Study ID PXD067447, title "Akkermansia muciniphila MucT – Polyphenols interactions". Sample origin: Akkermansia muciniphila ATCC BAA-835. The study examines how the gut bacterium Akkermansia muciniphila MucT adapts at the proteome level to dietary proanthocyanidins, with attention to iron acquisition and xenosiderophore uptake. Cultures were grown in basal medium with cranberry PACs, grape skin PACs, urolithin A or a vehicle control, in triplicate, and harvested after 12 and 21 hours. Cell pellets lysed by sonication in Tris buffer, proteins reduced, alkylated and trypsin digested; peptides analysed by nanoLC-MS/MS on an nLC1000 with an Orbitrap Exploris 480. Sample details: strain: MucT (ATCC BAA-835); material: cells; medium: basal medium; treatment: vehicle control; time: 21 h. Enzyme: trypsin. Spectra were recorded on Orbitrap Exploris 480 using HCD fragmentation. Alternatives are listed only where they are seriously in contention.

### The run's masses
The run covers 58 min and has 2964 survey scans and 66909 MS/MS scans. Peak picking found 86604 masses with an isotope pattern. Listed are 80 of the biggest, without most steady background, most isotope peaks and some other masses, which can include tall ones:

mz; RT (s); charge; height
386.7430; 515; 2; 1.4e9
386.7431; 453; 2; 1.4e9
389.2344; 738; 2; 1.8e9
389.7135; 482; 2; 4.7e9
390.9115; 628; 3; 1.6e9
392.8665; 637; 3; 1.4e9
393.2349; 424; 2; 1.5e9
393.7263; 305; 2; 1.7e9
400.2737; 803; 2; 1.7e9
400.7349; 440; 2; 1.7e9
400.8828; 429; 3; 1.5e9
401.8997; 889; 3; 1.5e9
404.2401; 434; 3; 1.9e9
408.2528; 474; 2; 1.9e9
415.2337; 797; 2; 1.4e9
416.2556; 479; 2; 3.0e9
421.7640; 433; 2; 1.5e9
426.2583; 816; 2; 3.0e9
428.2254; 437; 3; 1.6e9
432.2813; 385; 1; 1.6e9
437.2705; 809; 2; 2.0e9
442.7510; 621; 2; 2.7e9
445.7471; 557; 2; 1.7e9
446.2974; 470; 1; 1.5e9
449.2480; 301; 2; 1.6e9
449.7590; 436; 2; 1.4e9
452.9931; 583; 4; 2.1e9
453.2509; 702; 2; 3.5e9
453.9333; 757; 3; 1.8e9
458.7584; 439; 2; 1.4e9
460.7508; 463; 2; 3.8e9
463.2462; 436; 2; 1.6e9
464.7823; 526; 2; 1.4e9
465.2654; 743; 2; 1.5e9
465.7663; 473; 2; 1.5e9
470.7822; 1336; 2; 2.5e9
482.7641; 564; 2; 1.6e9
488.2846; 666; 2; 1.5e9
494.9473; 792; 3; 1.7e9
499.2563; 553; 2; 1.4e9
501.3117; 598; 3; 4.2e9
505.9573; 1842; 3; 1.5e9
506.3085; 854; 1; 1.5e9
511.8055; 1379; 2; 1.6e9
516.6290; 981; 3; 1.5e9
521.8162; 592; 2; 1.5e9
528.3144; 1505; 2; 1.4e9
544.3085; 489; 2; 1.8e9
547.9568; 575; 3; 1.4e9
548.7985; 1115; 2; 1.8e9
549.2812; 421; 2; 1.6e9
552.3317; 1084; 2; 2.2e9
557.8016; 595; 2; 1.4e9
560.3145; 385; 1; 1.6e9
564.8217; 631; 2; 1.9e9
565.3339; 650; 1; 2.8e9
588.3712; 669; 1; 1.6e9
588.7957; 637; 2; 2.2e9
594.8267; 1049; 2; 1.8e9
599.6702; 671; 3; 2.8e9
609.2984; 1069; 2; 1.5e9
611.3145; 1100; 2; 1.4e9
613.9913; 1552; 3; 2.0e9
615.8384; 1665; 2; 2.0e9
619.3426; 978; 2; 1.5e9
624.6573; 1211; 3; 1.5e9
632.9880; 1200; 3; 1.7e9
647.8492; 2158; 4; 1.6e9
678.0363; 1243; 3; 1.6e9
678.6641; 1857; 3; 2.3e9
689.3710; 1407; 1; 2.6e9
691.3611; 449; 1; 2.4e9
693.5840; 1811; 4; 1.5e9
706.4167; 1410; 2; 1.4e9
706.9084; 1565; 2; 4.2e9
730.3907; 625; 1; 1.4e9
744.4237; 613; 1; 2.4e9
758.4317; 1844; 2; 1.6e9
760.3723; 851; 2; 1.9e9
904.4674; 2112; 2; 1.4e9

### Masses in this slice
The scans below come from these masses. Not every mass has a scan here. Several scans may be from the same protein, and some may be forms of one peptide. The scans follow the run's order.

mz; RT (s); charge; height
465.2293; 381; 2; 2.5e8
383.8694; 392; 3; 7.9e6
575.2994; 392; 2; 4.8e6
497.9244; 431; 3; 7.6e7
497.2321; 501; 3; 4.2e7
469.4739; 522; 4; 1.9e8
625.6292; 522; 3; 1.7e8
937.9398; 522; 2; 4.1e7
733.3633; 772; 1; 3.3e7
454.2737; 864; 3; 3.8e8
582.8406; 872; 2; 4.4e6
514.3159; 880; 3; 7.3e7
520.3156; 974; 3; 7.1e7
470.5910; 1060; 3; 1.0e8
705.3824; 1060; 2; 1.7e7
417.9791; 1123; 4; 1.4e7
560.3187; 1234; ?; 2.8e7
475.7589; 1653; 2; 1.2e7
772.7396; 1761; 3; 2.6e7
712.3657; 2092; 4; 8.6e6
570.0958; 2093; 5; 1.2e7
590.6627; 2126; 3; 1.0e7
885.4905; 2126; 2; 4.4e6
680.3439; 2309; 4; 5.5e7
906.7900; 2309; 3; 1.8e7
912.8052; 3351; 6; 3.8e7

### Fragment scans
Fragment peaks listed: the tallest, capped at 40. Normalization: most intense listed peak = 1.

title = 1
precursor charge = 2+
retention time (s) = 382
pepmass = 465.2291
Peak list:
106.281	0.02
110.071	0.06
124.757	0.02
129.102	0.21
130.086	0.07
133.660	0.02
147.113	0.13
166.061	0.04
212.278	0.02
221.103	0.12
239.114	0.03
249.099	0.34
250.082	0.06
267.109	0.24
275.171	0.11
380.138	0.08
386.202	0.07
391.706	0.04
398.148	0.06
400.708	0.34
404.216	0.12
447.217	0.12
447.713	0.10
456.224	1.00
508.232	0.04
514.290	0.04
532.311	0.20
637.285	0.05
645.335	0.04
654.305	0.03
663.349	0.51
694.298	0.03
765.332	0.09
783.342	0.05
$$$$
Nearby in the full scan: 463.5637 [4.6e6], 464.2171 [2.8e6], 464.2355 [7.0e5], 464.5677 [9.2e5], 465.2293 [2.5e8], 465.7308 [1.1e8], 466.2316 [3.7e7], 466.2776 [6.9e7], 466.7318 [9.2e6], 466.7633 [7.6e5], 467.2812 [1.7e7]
Peak labels: 110.071 imm H, 129.102 y1-H2O, 130.086 y1-NH3, 147.113 y1, 239.114 a2, 249.099 b2-H2O, 267.109 b2, 275.171 y3, 380.138 b3-H2O, 386.202 y4-H2O, 391.706 y7-H2O++, 398.148 b3, 400.708 y7++, 404.216 y4, 456.224 precursor-H2O++, 508.232 b4-H2O, 514.290 y5-H2O, 532.311 y5, 637.285 b5-H2O, 645.335 y6-H2O, 663.349 y6, 694.298 b6-H2O, 765.332 b7-H2O, 783.342 b7
Sequence: EHMKEGAK
Match confidence: 0.99
Source protein: Late embryogenesis abundant protein (Amuc_0882, B2UQI0)

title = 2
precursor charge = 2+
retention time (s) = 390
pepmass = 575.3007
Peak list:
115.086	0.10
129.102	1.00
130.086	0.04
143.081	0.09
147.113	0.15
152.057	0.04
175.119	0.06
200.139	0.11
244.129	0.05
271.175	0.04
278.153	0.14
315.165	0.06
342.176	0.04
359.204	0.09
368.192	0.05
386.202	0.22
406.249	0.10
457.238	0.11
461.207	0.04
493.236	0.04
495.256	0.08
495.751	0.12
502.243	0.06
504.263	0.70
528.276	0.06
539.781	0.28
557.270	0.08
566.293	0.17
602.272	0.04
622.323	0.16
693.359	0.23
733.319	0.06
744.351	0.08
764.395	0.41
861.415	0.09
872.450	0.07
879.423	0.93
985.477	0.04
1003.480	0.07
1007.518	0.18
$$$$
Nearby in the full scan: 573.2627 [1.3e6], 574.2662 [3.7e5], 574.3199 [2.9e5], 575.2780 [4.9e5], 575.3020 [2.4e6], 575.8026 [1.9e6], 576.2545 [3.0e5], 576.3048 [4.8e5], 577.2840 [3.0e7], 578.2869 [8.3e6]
Peak labels: 115.086 a2, 129.102 y1-H2O, 130.086 y1-NH3, 143.081 b2, 147.113 y1, 200.139 int AK, 244.129 int KD, 271.175 b3, 278.153 y2, 315.165 int AKD, 368.192 b4-H2O, 386.202 b4, 406.249 y3, 457.238 b5, 493.236 b10-H2O++, 495.256 y9-H2O++, 495.751 y9-NH3++, 502.243 b10++, 504.263 y9++, 528.276 b6, 539.781 y10++, 566.293 precursor-H2O++, 622.323 y5, 693.359 y6, 744.351 b8, 764.395 y7, 861.415 y8-H2O, 872.450 b9, 879.423 y8, 985.477 b10-H2O, 1003.480 b10, 1007.518 y9
Sequence: AAKDAASEKMK
Match confidence: 0.99
Source protein: Late embryogenesis abundant protein (Amuc_0882, B2UQI0)

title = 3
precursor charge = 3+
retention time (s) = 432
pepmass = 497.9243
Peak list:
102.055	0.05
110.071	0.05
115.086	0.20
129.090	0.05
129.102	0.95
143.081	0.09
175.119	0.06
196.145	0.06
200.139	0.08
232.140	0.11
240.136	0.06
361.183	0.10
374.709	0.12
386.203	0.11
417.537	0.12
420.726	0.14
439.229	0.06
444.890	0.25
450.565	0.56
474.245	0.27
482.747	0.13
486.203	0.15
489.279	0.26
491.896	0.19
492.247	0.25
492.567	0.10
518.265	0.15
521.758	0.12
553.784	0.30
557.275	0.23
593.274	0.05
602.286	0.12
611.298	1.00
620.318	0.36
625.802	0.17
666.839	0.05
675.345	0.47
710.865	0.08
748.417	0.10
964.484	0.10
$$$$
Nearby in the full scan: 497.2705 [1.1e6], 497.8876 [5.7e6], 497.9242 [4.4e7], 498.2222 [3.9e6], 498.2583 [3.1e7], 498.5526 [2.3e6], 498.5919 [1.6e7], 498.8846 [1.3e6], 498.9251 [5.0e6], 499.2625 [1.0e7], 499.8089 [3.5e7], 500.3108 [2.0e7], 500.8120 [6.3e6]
Against scan 2, the neutral mass is about 342.16 Da heavier. The peaks in common include scan 2's b2 and b4. Shifted by that mass, divided by the ion's charge: scan 2's y1 to 489.279 (y4 here), y2 to 620.318 (y5 here), y3 to 748.417 (y6 here), y5 to 964.484 (y8 here), y9++ to 675.345 (y12++ here).
Peak labels: 102.055 imm E, 115.086 a2, 143.081 b2, 175.119 y1, 200.139 int AK, 232.140 y2, 361.183 y3, 374.709 y6++, 386.203 b4, 439.229 y7++, 450.565 y12+++, 474.245 y13+++, 482.747 y8++, 489.279 y4, 492.247 precursor-NH3+++, 518.265 y9++, 553.784 y10++, 611.298 y11++, 620.318 y5, 666.839 y12-NH3++, 675.345 y12++, 710.865 y13++, 748.417 y6, 964.484 y8
Sequence: AAKDAASEKMKEGR
Match confidence: 0.99
Source protein: Late embryogenesis abundant protein (Amuc_0882, B2UQI0)

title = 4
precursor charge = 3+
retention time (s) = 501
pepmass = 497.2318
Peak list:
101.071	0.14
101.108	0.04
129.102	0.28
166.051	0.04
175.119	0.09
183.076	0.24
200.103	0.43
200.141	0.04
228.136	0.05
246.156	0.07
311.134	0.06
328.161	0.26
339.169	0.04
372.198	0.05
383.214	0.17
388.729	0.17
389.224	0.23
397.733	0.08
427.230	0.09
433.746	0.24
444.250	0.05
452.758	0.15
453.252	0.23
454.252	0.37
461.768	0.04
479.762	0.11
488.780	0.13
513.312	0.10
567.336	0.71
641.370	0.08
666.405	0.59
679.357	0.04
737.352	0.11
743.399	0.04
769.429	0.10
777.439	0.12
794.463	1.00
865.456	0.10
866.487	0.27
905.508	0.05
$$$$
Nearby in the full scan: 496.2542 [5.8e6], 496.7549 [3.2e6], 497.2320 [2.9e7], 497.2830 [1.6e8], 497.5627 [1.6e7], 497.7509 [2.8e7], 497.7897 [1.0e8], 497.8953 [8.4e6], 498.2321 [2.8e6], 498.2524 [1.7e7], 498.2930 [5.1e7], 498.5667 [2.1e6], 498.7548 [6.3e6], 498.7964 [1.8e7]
Peak labels: 101.108 imm K, 129.102 y1-H2O, 328.161 y5-NH3++, 372.198 y6++, 743.399 y6
Sequence: GDKDMAEAKEHMK
Match confidence: 0.60
Source protein: Late embryogenesis abundant protein (Amuc_0882, B2UQI0), if the peptide is right

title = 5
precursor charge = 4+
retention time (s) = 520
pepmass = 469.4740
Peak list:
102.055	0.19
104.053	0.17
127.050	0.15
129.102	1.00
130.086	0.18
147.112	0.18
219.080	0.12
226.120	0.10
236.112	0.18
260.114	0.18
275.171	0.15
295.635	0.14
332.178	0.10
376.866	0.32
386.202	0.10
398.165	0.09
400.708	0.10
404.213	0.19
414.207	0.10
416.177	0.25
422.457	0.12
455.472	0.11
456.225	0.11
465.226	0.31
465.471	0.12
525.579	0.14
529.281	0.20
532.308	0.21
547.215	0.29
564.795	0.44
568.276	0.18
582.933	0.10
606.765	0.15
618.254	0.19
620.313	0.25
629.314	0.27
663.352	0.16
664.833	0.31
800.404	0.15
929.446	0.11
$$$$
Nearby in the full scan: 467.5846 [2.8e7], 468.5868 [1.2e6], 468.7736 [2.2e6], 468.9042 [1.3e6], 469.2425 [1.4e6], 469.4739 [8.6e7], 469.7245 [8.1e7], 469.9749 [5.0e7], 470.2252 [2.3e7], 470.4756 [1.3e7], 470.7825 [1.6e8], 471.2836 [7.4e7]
Relative to scan 1, this peptide measures about 945.42 Da heavier. Shared peaks include that scan's y1, y3, y4, y5, y6 and y7++.
Peak labels: 102.055 imm E, 104.053 imm M, 129.102 y1-H2O, 130.086 y1-NH3, 147.112 y1, 275.171 y3, 332.178 y6++, 376.866 y10+++, 386.202 y4-H2O, 398.165 b4-H2O, 400.708 y7++, 404.213 y4, 416.177 b4, 456.225 y8-H2O++, 465.226 y8++, 525.579 y14+++, 529.281 y9++, 532.308 y5, 547.215 b5, 564.795 y10++, 568.276 y15+++, 606.765 b11++, 618.254 b6, 620.313 y11-H2O++, 629.314 y11++, 663.352 y6, 664.833 y12++, 800.404 y7, 929.446 y8
Sequence: GDKDMAEAKEHMKEGAK
Match confidence: 0.99
Source protein: Late embryogenesis abundant protein (Amuc_0882, B2UQI0)

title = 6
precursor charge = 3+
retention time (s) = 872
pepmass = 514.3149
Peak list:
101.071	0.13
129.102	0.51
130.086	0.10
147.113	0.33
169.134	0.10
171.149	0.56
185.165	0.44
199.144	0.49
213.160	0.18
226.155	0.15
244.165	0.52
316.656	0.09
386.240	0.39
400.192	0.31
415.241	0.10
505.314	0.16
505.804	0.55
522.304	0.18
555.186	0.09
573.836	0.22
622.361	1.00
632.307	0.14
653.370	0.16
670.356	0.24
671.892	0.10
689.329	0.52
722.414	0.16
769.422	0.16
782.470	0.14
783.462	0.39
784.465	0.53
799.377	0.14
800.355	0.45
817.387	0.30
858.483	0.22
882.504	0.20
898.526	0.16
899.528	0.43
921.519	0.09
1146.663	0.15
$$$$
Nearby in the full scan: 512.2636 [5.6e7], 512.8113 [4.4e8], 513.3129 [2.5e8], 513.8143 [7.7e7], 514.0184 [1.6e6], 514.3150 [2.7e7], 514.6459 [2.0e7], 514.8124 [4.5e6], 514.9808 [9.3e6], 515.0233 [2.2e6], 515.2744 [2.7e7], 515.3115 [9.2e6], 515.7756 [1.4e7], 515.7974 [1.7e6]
Peak labels: 129.102 y1-H2O, 130.086 y1-NH3, 147.113 y1, 171.149 a2, 199.144 b2, 386.240 y4, 415.241 y14+++, 522.304 int PPKGAA, 573.836 y13++, 622.361 y14++, 671.892 y15++, 722.414 y8, 899.528 b10-NH3, 921.519 y11, 1146.663 y13
Sequence: VVVPPKGAAPS(-h2o)AVPAAK
Match confidence: 0.35
Source protein: Uncharacterized protein (Amuc_1656, B2UM31), if the peptide is right

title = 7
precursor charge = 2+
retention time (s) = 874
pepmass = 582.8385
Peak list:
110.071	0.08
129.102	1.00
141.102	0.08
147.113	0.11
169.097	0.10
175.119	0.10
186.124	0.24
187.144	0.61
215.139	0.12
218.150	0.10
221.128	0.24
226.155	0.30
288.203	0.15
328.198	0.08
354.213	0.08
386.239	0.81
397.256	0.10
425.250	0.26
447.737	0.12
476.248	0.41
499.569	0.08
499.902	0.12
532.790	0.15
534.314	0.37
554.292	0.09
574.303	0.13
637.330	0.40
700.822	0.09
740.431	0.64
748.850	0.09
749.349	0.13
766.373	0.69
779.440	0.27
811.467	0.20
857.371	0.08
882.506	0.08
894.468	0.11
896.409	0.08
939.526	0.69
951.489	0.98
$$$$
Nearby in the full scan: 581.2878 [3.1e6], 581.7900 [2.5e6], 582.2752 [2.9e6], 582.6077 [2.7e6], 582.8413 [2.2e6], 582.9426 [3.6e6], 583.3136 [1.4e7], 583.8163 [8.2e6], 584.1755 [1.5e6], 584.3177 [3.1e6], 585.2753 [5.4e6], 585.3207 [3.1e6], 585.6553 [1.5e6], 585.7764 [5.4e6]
Peak labels: 129.102 y1-H2O, 147.113 y1, 218.150 y2, 226.155 b2, 328.198 int KGAA, 354.213 b4, 386.239 y4, 397.256 a5, 425.250 b5, 534.314 y12++, 740.431 y8, 779.440 b9, 811.467 y9, 882.506 y10, 939.526 y11
Sequence: PKGAAPSAVPAAK
Match confidence: 0.99
Source protein: Uncharacterized protein (Amuc_1656, B2UM31)

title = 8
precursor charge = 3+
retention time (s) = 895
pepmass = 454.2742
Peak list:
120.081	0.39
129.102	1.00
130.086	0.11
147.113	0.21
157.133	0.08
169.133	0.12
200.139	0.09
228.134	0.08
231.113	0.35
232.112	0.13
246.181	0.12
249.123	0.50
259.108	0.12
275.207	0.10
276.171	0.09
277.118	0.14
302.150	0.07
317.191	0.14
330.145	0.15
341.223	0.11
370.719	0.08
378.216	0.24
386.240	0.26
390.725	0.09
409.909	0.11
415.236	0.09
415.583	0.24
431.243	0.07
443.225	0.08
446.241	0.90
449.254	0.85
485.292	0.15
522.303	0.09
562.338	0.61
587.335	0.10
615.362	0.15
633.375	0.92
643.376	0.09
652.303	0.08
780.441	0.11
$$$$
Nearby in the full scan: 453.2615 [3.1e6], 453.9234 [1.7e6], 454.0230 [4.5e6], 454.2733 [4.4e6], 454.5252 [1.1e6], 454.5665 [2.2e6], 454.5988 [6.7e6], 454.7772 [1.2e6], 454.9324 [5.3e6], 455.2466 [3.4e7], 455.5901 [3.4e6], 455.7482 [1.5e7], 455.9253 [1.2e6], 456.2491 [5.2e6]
Peak labels: 129.102 y1-H2O, 130.086 y1-NH3, 147.113 y1, 169.133 a2, 200.139 y2-H2O, 276.171 b3-H2O, 370.719 y8++, 386.240 y4, 643.376 y7
Sequence: VPPKGAAPSAVPAAK
Match confidence: 0.80
Source protein: Uncharacterized protein (Amuc_1656, B2UM31), if the peptide is right

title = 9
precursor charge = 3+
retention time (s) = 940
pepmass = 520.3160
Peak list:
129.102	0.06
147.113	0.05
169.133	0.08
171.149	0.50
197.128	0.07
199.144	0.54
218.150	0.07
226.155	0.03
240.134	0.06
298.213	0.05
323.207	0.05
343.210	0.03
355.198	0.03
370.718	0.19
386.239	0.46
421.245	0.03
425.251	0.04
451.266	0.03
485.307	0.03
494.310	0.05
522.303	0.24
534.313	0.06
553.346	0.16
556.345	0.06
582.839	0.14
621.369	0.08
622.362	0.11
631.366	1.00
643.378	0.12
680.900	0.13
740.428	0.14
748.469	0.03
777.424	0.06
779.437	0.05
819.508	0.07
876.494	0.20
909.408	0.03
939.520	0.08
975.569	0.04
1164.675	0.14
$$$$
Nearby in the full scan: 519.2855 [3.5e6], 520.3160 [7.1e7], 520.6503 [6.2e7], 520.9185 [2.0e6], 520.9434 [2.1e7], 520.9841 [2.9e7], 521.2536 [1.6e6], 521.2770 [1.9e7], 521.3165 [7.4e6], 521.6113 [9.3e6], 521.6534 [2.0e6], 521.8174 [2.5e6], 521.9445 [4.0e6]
Against scan 7, this peptide measures about 394.26 Da heavier. The peaks in common include that scan's y1, y2, y4, y8, y11 and y12++. Shifted by that mass: that scan's b4 to 748.469 (b8 here), b5 to 819.508 (b9 here).
Peak labels: 129.102 y1-H2O, 147.113 y1, 169.133 int VP-CO, 171.149 a2, 197.128 int VP, 199.144 b2, 218.150 y2, 226.155 int PK, 240.134 int AAP, 298.213 b3, 323.207 int PPK, 355.198 int PSAV, 370.718 y8++, 386.239 y4, 421.245 y14+++, 425.251 int PKGAA, 451.266 int PPKGA, 485.307 y5, 522.303 int PPKGAA, 534.313 y12++, 556.345 y6, 582.839 y13++, 622.362 y14-H2O++, 631.366 y14++, 643.378 y7, 680.900 y15++, 740.428 y8, 748.469 b8, 819.508 b9, 939.520 y11, 1164.675 y13
Sequence: VVVPPKGAAPSAVPAAK
Match confidence: 0.99
Source protein: Uncharacterized protein (Amuc_1656, B2UM31)

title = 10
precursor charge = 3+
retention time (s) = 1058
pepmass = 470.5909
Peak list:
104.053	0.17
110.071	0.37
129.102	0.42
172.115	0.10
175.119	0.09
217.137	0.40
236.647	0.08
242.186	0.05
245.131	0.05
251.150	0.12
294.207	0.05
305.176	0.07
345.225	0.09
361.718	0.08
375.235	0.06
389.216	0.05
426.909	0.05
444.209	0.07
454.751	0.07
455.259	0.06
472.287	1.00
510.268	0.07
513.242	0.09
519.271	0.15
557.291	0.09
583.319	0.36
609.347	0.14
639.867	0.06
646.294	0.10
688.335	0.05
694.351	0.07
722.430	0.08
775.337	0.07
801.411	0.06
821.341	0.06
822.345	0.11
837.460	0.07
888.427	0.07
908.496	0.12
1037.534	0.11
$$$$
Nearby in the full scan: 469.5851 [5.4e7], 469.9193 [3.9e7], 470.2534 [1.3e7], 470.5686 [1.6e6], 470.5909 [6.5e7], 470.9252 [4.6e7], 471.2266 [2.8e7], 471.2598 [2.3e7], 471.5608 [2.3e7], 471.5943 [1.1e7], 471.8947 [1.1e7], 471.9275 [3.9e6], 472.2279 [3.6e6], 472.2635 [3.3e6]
Peak labels: 104.053 imm M, 110.071 imm H, 175.119 y1, 217.137 a2, 236.647 y4++, 242.186 int LK, 245.131 b2, 251.150 int LH, 305.176 y5++, 361.718 y6++, 375.235 y3, 389.216 y10+++, 426.909 y11+++, 444.209 int KEAD, 454.751 y8++, 455.259 y4-NH3, 472.287 y4, 510.268 y9-H2O++, 519.271 y9++, 583.319 y10++, 609.347 y5, 639.867 y11++, 688.335 b6, 722.430 y6, 801.411 b7, 837.460 y7, 908.496 y8, 1037.534 y9
Sequence: MLKEADLHPSLR
Match confidence: 0.99
Source protein: Transcriptional regulator, TetR family (Amuc_0377, B2UNA4)

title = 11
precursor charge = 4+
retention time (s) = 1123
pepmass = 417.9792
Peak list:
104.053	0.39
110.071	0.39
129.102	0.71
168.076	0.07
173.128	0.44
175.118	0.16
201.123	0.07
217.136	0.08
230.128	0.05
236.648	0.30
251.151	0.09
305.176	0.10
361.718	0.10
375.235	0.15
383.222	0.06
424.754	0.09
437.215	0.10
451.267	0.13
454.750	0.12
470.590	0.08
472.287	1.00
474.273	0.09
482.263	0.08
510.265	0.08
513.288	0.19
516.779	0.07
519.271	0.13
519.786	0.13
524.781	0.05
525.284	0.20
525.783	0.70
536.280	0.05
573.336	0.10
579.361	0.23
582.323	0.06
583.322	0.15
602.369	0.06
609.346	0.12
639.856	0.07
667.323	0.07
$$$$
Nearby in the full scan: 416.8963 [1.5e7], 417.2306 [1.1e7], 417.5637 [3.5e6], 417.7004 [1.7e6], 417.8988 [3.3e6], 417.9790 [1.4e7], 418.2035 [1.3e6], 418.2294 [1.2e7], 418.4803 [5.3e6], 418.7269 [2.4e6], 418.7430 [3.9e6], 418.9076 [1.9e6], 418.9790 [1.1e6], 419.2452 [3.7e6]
Compared with scan 10, the neutral mass is about 259.14 Da heavier. Recurring here: scan 10's y4++, y5, y5++, y6++, y8++, y9++, y10++ and y11++. Shifted by that mass, divided by the ion's charge: scan 10's y11+++ to 513.288 (y13+++ here).
Peak labels: 104.053 imm M, 110.071 imm H, 173.128 int SL-CO, 175.118 y1, 201.123 int SL, 236.648 y4++, 251.151 int LH, 305.176 y5++, 361.718 y6++, 375.235 y3, 437.215 int ADLH, 454.750 y8++, 470.590 y12+++, 472.287 y4, 510.265 y9-H2O++, 513.288 y13+++, 519.271 y9++, 583.322 y10++, 609.346 y5, 639.856 y11++
Sequence: MKMLKEADLHPSLR
Match confidence: 0.99
Source protein: Transcriptional regulator, TetR family (Amuc_0377, B2UNA4)

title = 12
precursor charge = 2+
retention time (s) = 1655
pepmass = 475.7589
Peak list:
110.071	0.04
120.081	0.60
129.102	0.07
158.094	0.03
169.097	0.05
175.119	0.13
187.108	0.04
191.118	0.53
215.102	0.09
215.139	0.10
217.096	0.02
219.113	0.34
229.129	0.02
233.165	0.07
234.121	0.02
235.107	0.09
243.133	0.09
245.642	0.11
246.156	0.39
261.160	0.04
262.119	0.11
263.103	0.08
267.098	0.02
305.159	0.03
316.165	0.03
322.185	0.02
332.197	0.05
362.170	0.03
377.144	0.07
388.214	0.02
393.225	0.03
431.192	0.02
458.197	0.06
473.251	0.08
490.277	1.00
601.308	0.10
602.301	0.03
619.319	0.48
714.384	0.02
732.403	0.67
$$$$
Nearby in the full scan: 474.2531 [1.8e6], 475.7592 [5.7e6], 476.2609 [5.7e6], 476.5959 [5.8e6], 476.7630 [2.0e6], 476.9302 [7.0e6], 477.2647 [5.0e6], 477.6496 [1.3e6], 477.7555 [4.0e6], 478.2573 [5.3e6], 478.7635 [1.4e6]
Peak labels: 120.081 imm F, 158.094 y1-NH3, 169.097 int PA, 175.119 y1, 191.118 a2, 215.139 int IE-CO, 219.113 b2, 233.165 int FI-CO, 243.133 int IE, 245.642 y4++, 261.160 int FI, 305.159 y2-NH3, 316.165 int PAF, 322.185 y2, 332.197 b3, 393.225 y3, 473.251 y4-NH3, 490.277 y4, 601.308 y5-H2O, 619.319 y5, 732.403 y6
Sequence: AFIEPAFR
Match confidence: 0.99
Source protein: Transcriptional regulator, TetR family (Amuc_0377, B2UNA4)

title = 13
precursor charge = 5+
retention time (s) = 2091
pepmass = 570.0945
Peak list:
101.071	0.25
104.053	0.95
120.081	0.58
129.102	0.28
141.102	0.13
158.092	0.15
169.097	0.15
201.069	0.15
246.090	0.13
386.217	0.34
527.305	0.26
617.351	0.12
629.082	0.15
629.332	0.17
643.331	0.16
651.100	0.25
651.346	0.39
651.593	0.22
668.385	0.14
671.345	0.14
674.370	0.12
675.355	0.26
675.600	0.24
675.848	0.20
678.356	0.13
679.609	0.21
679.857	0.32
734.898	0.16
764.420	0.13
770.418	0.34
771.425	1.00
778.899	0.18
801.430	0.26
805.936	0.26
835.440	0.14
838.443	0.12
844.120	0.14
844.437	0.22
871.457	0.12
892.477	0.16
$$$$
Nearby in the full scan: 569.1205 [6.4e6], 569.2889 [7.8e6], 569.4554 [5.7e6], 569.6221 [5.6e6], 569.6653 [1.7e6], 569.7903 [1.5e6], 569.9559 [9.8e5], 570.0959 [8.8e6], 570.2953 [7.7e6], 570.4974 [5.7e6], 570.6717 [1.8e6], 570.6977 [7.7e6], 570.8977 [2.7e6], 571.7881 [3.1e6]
Peak labels: 101.071 imm Q, 104.053 imm M, 120.081 imm F, 129.102 y1-H2O, 246.090 b2, 386.217 y6++, 527.305 y4, 674.370 y5, 771.425 y6, 801.430 y19+++, 844.120 y20+++
Sequence: MNAQDELKIRDMEILFQPFHSRK
Match confidence: 0.90
Source protein: 12-oxophytodienoate reductase (CXU09_09265, A0AAP8NK70)

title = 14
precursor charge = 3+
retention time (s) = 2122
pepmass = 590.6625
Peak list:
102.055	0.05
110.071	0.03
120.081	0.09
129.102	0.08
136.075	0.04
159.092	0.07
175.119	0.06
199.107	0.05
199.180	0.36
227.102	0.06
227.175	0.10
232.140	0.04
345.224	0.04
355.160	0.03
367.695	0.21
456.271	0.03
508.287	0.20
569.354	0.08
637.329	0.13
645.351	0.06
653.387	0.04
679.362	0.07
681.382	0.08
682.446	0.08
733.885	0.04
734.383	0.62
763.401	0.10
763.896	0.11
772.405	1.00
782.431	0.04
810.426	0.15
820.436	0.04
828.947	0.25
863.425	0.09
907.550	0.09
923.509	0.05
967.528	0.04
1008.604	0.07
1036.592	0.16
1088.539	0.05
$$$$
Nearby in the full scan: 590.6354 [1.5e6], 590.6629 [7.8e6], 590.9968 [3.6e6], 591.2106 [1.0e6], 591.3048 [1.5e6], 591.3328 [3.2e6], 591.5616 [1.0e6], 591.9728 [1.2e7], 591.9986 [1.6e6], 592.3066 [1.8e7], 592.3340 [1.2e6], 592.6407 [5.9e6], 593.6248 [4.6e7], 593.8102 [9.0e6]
Peak labels: 102.055 imm E, 136.075 imm Y, 159.092 imm W, 175.119 y1, 199.107 int EP-CO, 199.180 a2, 227.102 int EP, 227.175 b2, 232.140 y2, 345.224 y3, 355.160 int PQE, 367.695 y6++, 456.271 int LWR, 508.287 y4, 569.354 b4, 637.329 y5, 679.362 y11++, 682.446 b5, 734.383 y6, 763.401 y12-H2O++, 763.896 y12-NH3++, 772.405 y12++, 820.436 y13-NH3++, 828.947 y13++, 863.425 y7, 907.550 b7, 1008.604 a8, 1036.592 b8, 1088.539 y9
Sequence: LLWRLPQEPEYLGR
Match confidence: 0.99
Source protein: Transcriptional regulator, TetR family (Amuc_0377, B2UNA4)

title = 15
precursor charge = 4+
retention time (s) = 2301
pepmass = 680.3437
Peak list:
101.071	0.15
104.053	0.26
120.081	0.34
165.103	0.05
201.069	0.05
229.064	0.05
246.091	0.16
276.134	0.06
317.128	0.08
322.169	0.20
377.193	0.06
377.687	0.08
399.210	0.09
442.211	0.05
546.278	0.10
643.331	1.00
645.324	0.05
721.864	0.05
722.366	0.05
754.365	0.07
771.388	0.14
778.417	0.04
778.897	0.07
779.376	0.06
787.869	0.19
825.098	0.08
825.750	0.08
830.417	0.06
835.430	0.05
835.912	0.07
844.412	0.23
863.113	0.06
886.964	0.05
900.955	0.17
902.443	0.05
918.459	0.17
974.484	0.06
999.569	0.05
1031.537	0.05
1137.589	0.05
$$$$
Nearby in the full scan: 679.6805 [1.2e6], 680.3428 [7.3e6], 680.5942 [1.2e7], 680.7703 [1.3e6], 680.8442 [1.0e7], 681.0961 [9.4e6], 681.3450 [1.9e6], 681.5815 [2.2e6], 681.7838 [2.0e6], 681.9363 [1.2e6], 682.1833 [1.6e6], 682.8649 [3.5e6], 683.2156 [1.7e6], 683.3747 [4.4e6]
Compared with scan 13, the neutral mass is about 128.09 Da lighter. Shared peaks include that scan's b2. Moved by the same mass, divided by the ion's charge: that scan's y4 to 399.210 (y3 here), y5 to 546.278 (y4 here), y6 to 643.331 (y5 here), y6++ to 322.169 (y5++ here).
Peak labels: 101.071 imm Q, 104.053 imm M, 120.081 imm F, 229.064 b2-NH3, 246.091 b2, 276.134 int FQ, 317.128 b3, 322.169 y5++, 377.193 y6-H2O++, 377.687 y6-NH3++, 399.210 y3, 546.278 y4, 643.331 y5, 754.365 y6-NH3, 771.388 y6, 787.869 b13++, 825.098 y20+++, 844.412 b14++, 863.113 y21+++, 900.955 b15++, 918.459 y7, 974.484 b16++, 1031.537 y8, 1137.589 y18++
Sequence: MNAQDELKIRDMEILFQPFHSR
Match confidence: 0.99
Source protein: 12-oxophytodienoate reductase (CXU09_09265, A0AAP8NK70)

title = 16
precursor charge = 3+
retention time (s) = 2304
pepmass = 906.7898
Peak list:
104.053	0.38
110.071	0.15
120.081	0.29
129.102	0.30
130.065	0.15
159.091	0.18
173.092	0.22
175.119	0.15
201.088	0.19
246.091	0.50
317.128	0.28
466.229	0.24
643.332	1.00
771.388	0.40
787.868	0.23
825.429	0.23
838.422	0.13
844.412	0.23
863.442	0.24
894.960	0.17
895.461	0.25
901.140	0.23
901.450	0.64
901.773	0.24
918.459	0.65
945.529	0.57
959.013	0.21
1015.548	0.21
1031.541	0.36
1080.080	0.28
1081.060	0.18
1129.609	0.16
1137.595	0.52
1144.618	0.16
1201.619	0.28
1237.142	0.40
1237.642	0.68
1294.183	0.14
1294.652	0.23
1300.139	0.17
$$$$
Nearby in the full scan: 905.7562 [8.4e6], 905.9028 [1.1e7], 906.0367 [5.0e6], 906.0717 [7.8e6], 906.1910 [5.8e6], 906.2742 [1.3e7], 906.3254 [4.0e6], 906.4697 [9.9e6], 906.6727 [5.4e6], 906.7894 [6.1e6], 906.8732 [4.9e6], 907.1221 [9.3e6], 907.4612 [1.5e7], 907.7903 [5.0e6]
Same neutral mass as scan 15, in a different charge state and at about the same time. Recurring here: scan 15's b3, b13++, b14++, y5, y6, y7, y8 and y18++.
Peak labels: 104.053 imm M, 110.071 imm H, 120.081 imm F, 175.119 y1, 246.091 b2, 317.128 b3, 643.332 y5, 771.388 y6, 787.868 b13++, 838.422 y13++, 844.412 b14++, 894.960 y14++, 895.461 y14++ iso1, 918.459 y7, 959.013 y15++, 1015.548 y16++, 1031.541 y8, 1080.080 y17++, 1137.595 y18++, 1144.618 y9, 1201.619 y19++, 1237.142 y20++, 1237.642 y20++ iso1
Sequence: MNAQDELKIRDMEILFQPFHSR
Match confidence: 0.99
Source protein: 12-oxophytodienoate reductase (CXU09_09265, A0AAP8NK70)

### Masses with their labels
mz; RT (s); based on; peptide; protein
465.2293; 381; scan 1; EHMKEGAK; Late embryogenesis abundant protein (B2UQI0)
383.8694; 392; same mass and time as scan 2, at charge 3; AAKDAASEKMK; Late embryogenesis abundant protein (B2UQI0)
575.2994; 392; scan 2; AAKDAASEKMK; Late embryogenesis abundant protein (B2UQI0)
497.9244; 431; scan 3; AAKDAASEKMKEGR; Late embryogenesis abundant protein (B2UQI0)
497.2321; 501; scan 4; GDKDMAEAKEHMK (uncertain); Late embryogenesis abundant protein (B2UQI0), if the peptide is right
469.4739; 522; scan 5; GDKDMAEAKEHMKEGAK; Late embryogenesis abundant protein (B2UQI0)
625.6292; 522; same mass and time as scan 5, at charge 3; GDKDMAEAKEHMKEGAK; Late embryogenesis abundant protein (B2UQI0)
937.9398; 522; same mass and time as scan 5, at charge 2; GDKDMAEAKEHMKEGAK; Late embryogenesis abundant protein (B2UQI0)
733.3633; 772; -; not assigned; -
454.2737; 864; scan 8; VPPKGAAPSAVPAAK (uncertain); Uncharacterized protein (B2UM31), if the peptide is right
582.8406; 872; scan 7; PKGAAPSAVPAAK; Uncharacterized protein (B2UM31)
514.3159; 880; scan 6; VVVPPKGAAPS(-h2o)AVPAAK (only a guess); Uncharacterized protein (B2UM31), if the peptide is right
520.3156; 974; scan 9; VVVPPKGAAPSAVPAAK; Uncharacterized protein (B2UM31)
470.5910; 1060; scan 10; MLKEADLHPSLR; Transcriptional regulator, TetR family (B2UNA4)
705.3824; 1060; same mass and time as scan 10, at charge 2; MLKEADLHPSLR; Transcriptional regulator, TetR family (B2UNA4)
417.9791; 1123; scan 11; MKMLKEADLHPSLR; Transcriptional regulator, TetR family (B2UNA4)
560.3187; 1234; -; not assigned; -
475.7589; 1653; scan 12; AFIEPAFR; Transcriptional regulator, TetR family (B2UNA4)
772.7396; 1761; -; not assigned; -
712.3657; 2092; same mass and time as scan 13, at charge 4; MNAQDELKIRDMEILFQPFHSRK; 12-oxophytodienoate reductase (A0AAP8NK70)
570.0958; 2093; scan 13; MNAQDELKIRDMEILFQPFHSRK; 12-oxophytodienoate reductase (A0AAP8NK70)
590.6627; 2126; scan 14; LLWRLPQEPEYLGR; Transcriptional regulator, TetR family (B2UNA4)
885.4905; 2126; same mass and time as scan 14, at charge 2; LLWRLPQEPEYLGR; Transcriptional regulator, TetR family (B2UNA4)
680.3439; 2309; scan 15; MNAQDELKIRDMEILFQPFHSR; 12-oxophytodienoate reductase (A0AAP8NK70)
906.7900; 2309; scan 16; MNAQDELKIRDMEILFQPFHSR; 12-oxophytodienoate reductase (A0AAP8NK70)
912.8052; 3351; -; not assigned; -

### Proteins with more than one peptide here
- Scans 1, 2, 3 and 5: 4 peptides of Late embryogenesis abundant protein (Amuc_0882, B2UQI0). These scans cover residues 33-63 of its 109 residues. Scan 4 may belong here too.
- Scans 7 and 9: 2 peptides of Uncharacterized protein (Amuc_1656, B2UM31). These scans cover residues 197-213 of its 263 residues. Scans 6 and 8 may belong here too.
- Scans 10, 11, 12 and 14: 4 peptides of Transcriptional regulator, TetR family (Amuc_0377, B2UNA4). These scans cover residues 78-91, 96-103 and 118-131 of its 224 residues.
- Scans 13, 15 and 16: 2 peptides of 12-oxophytodienoate reductase (CXU09_09265, A0AAP8NK70). These scans cover residues 1-23 of its 378 residues.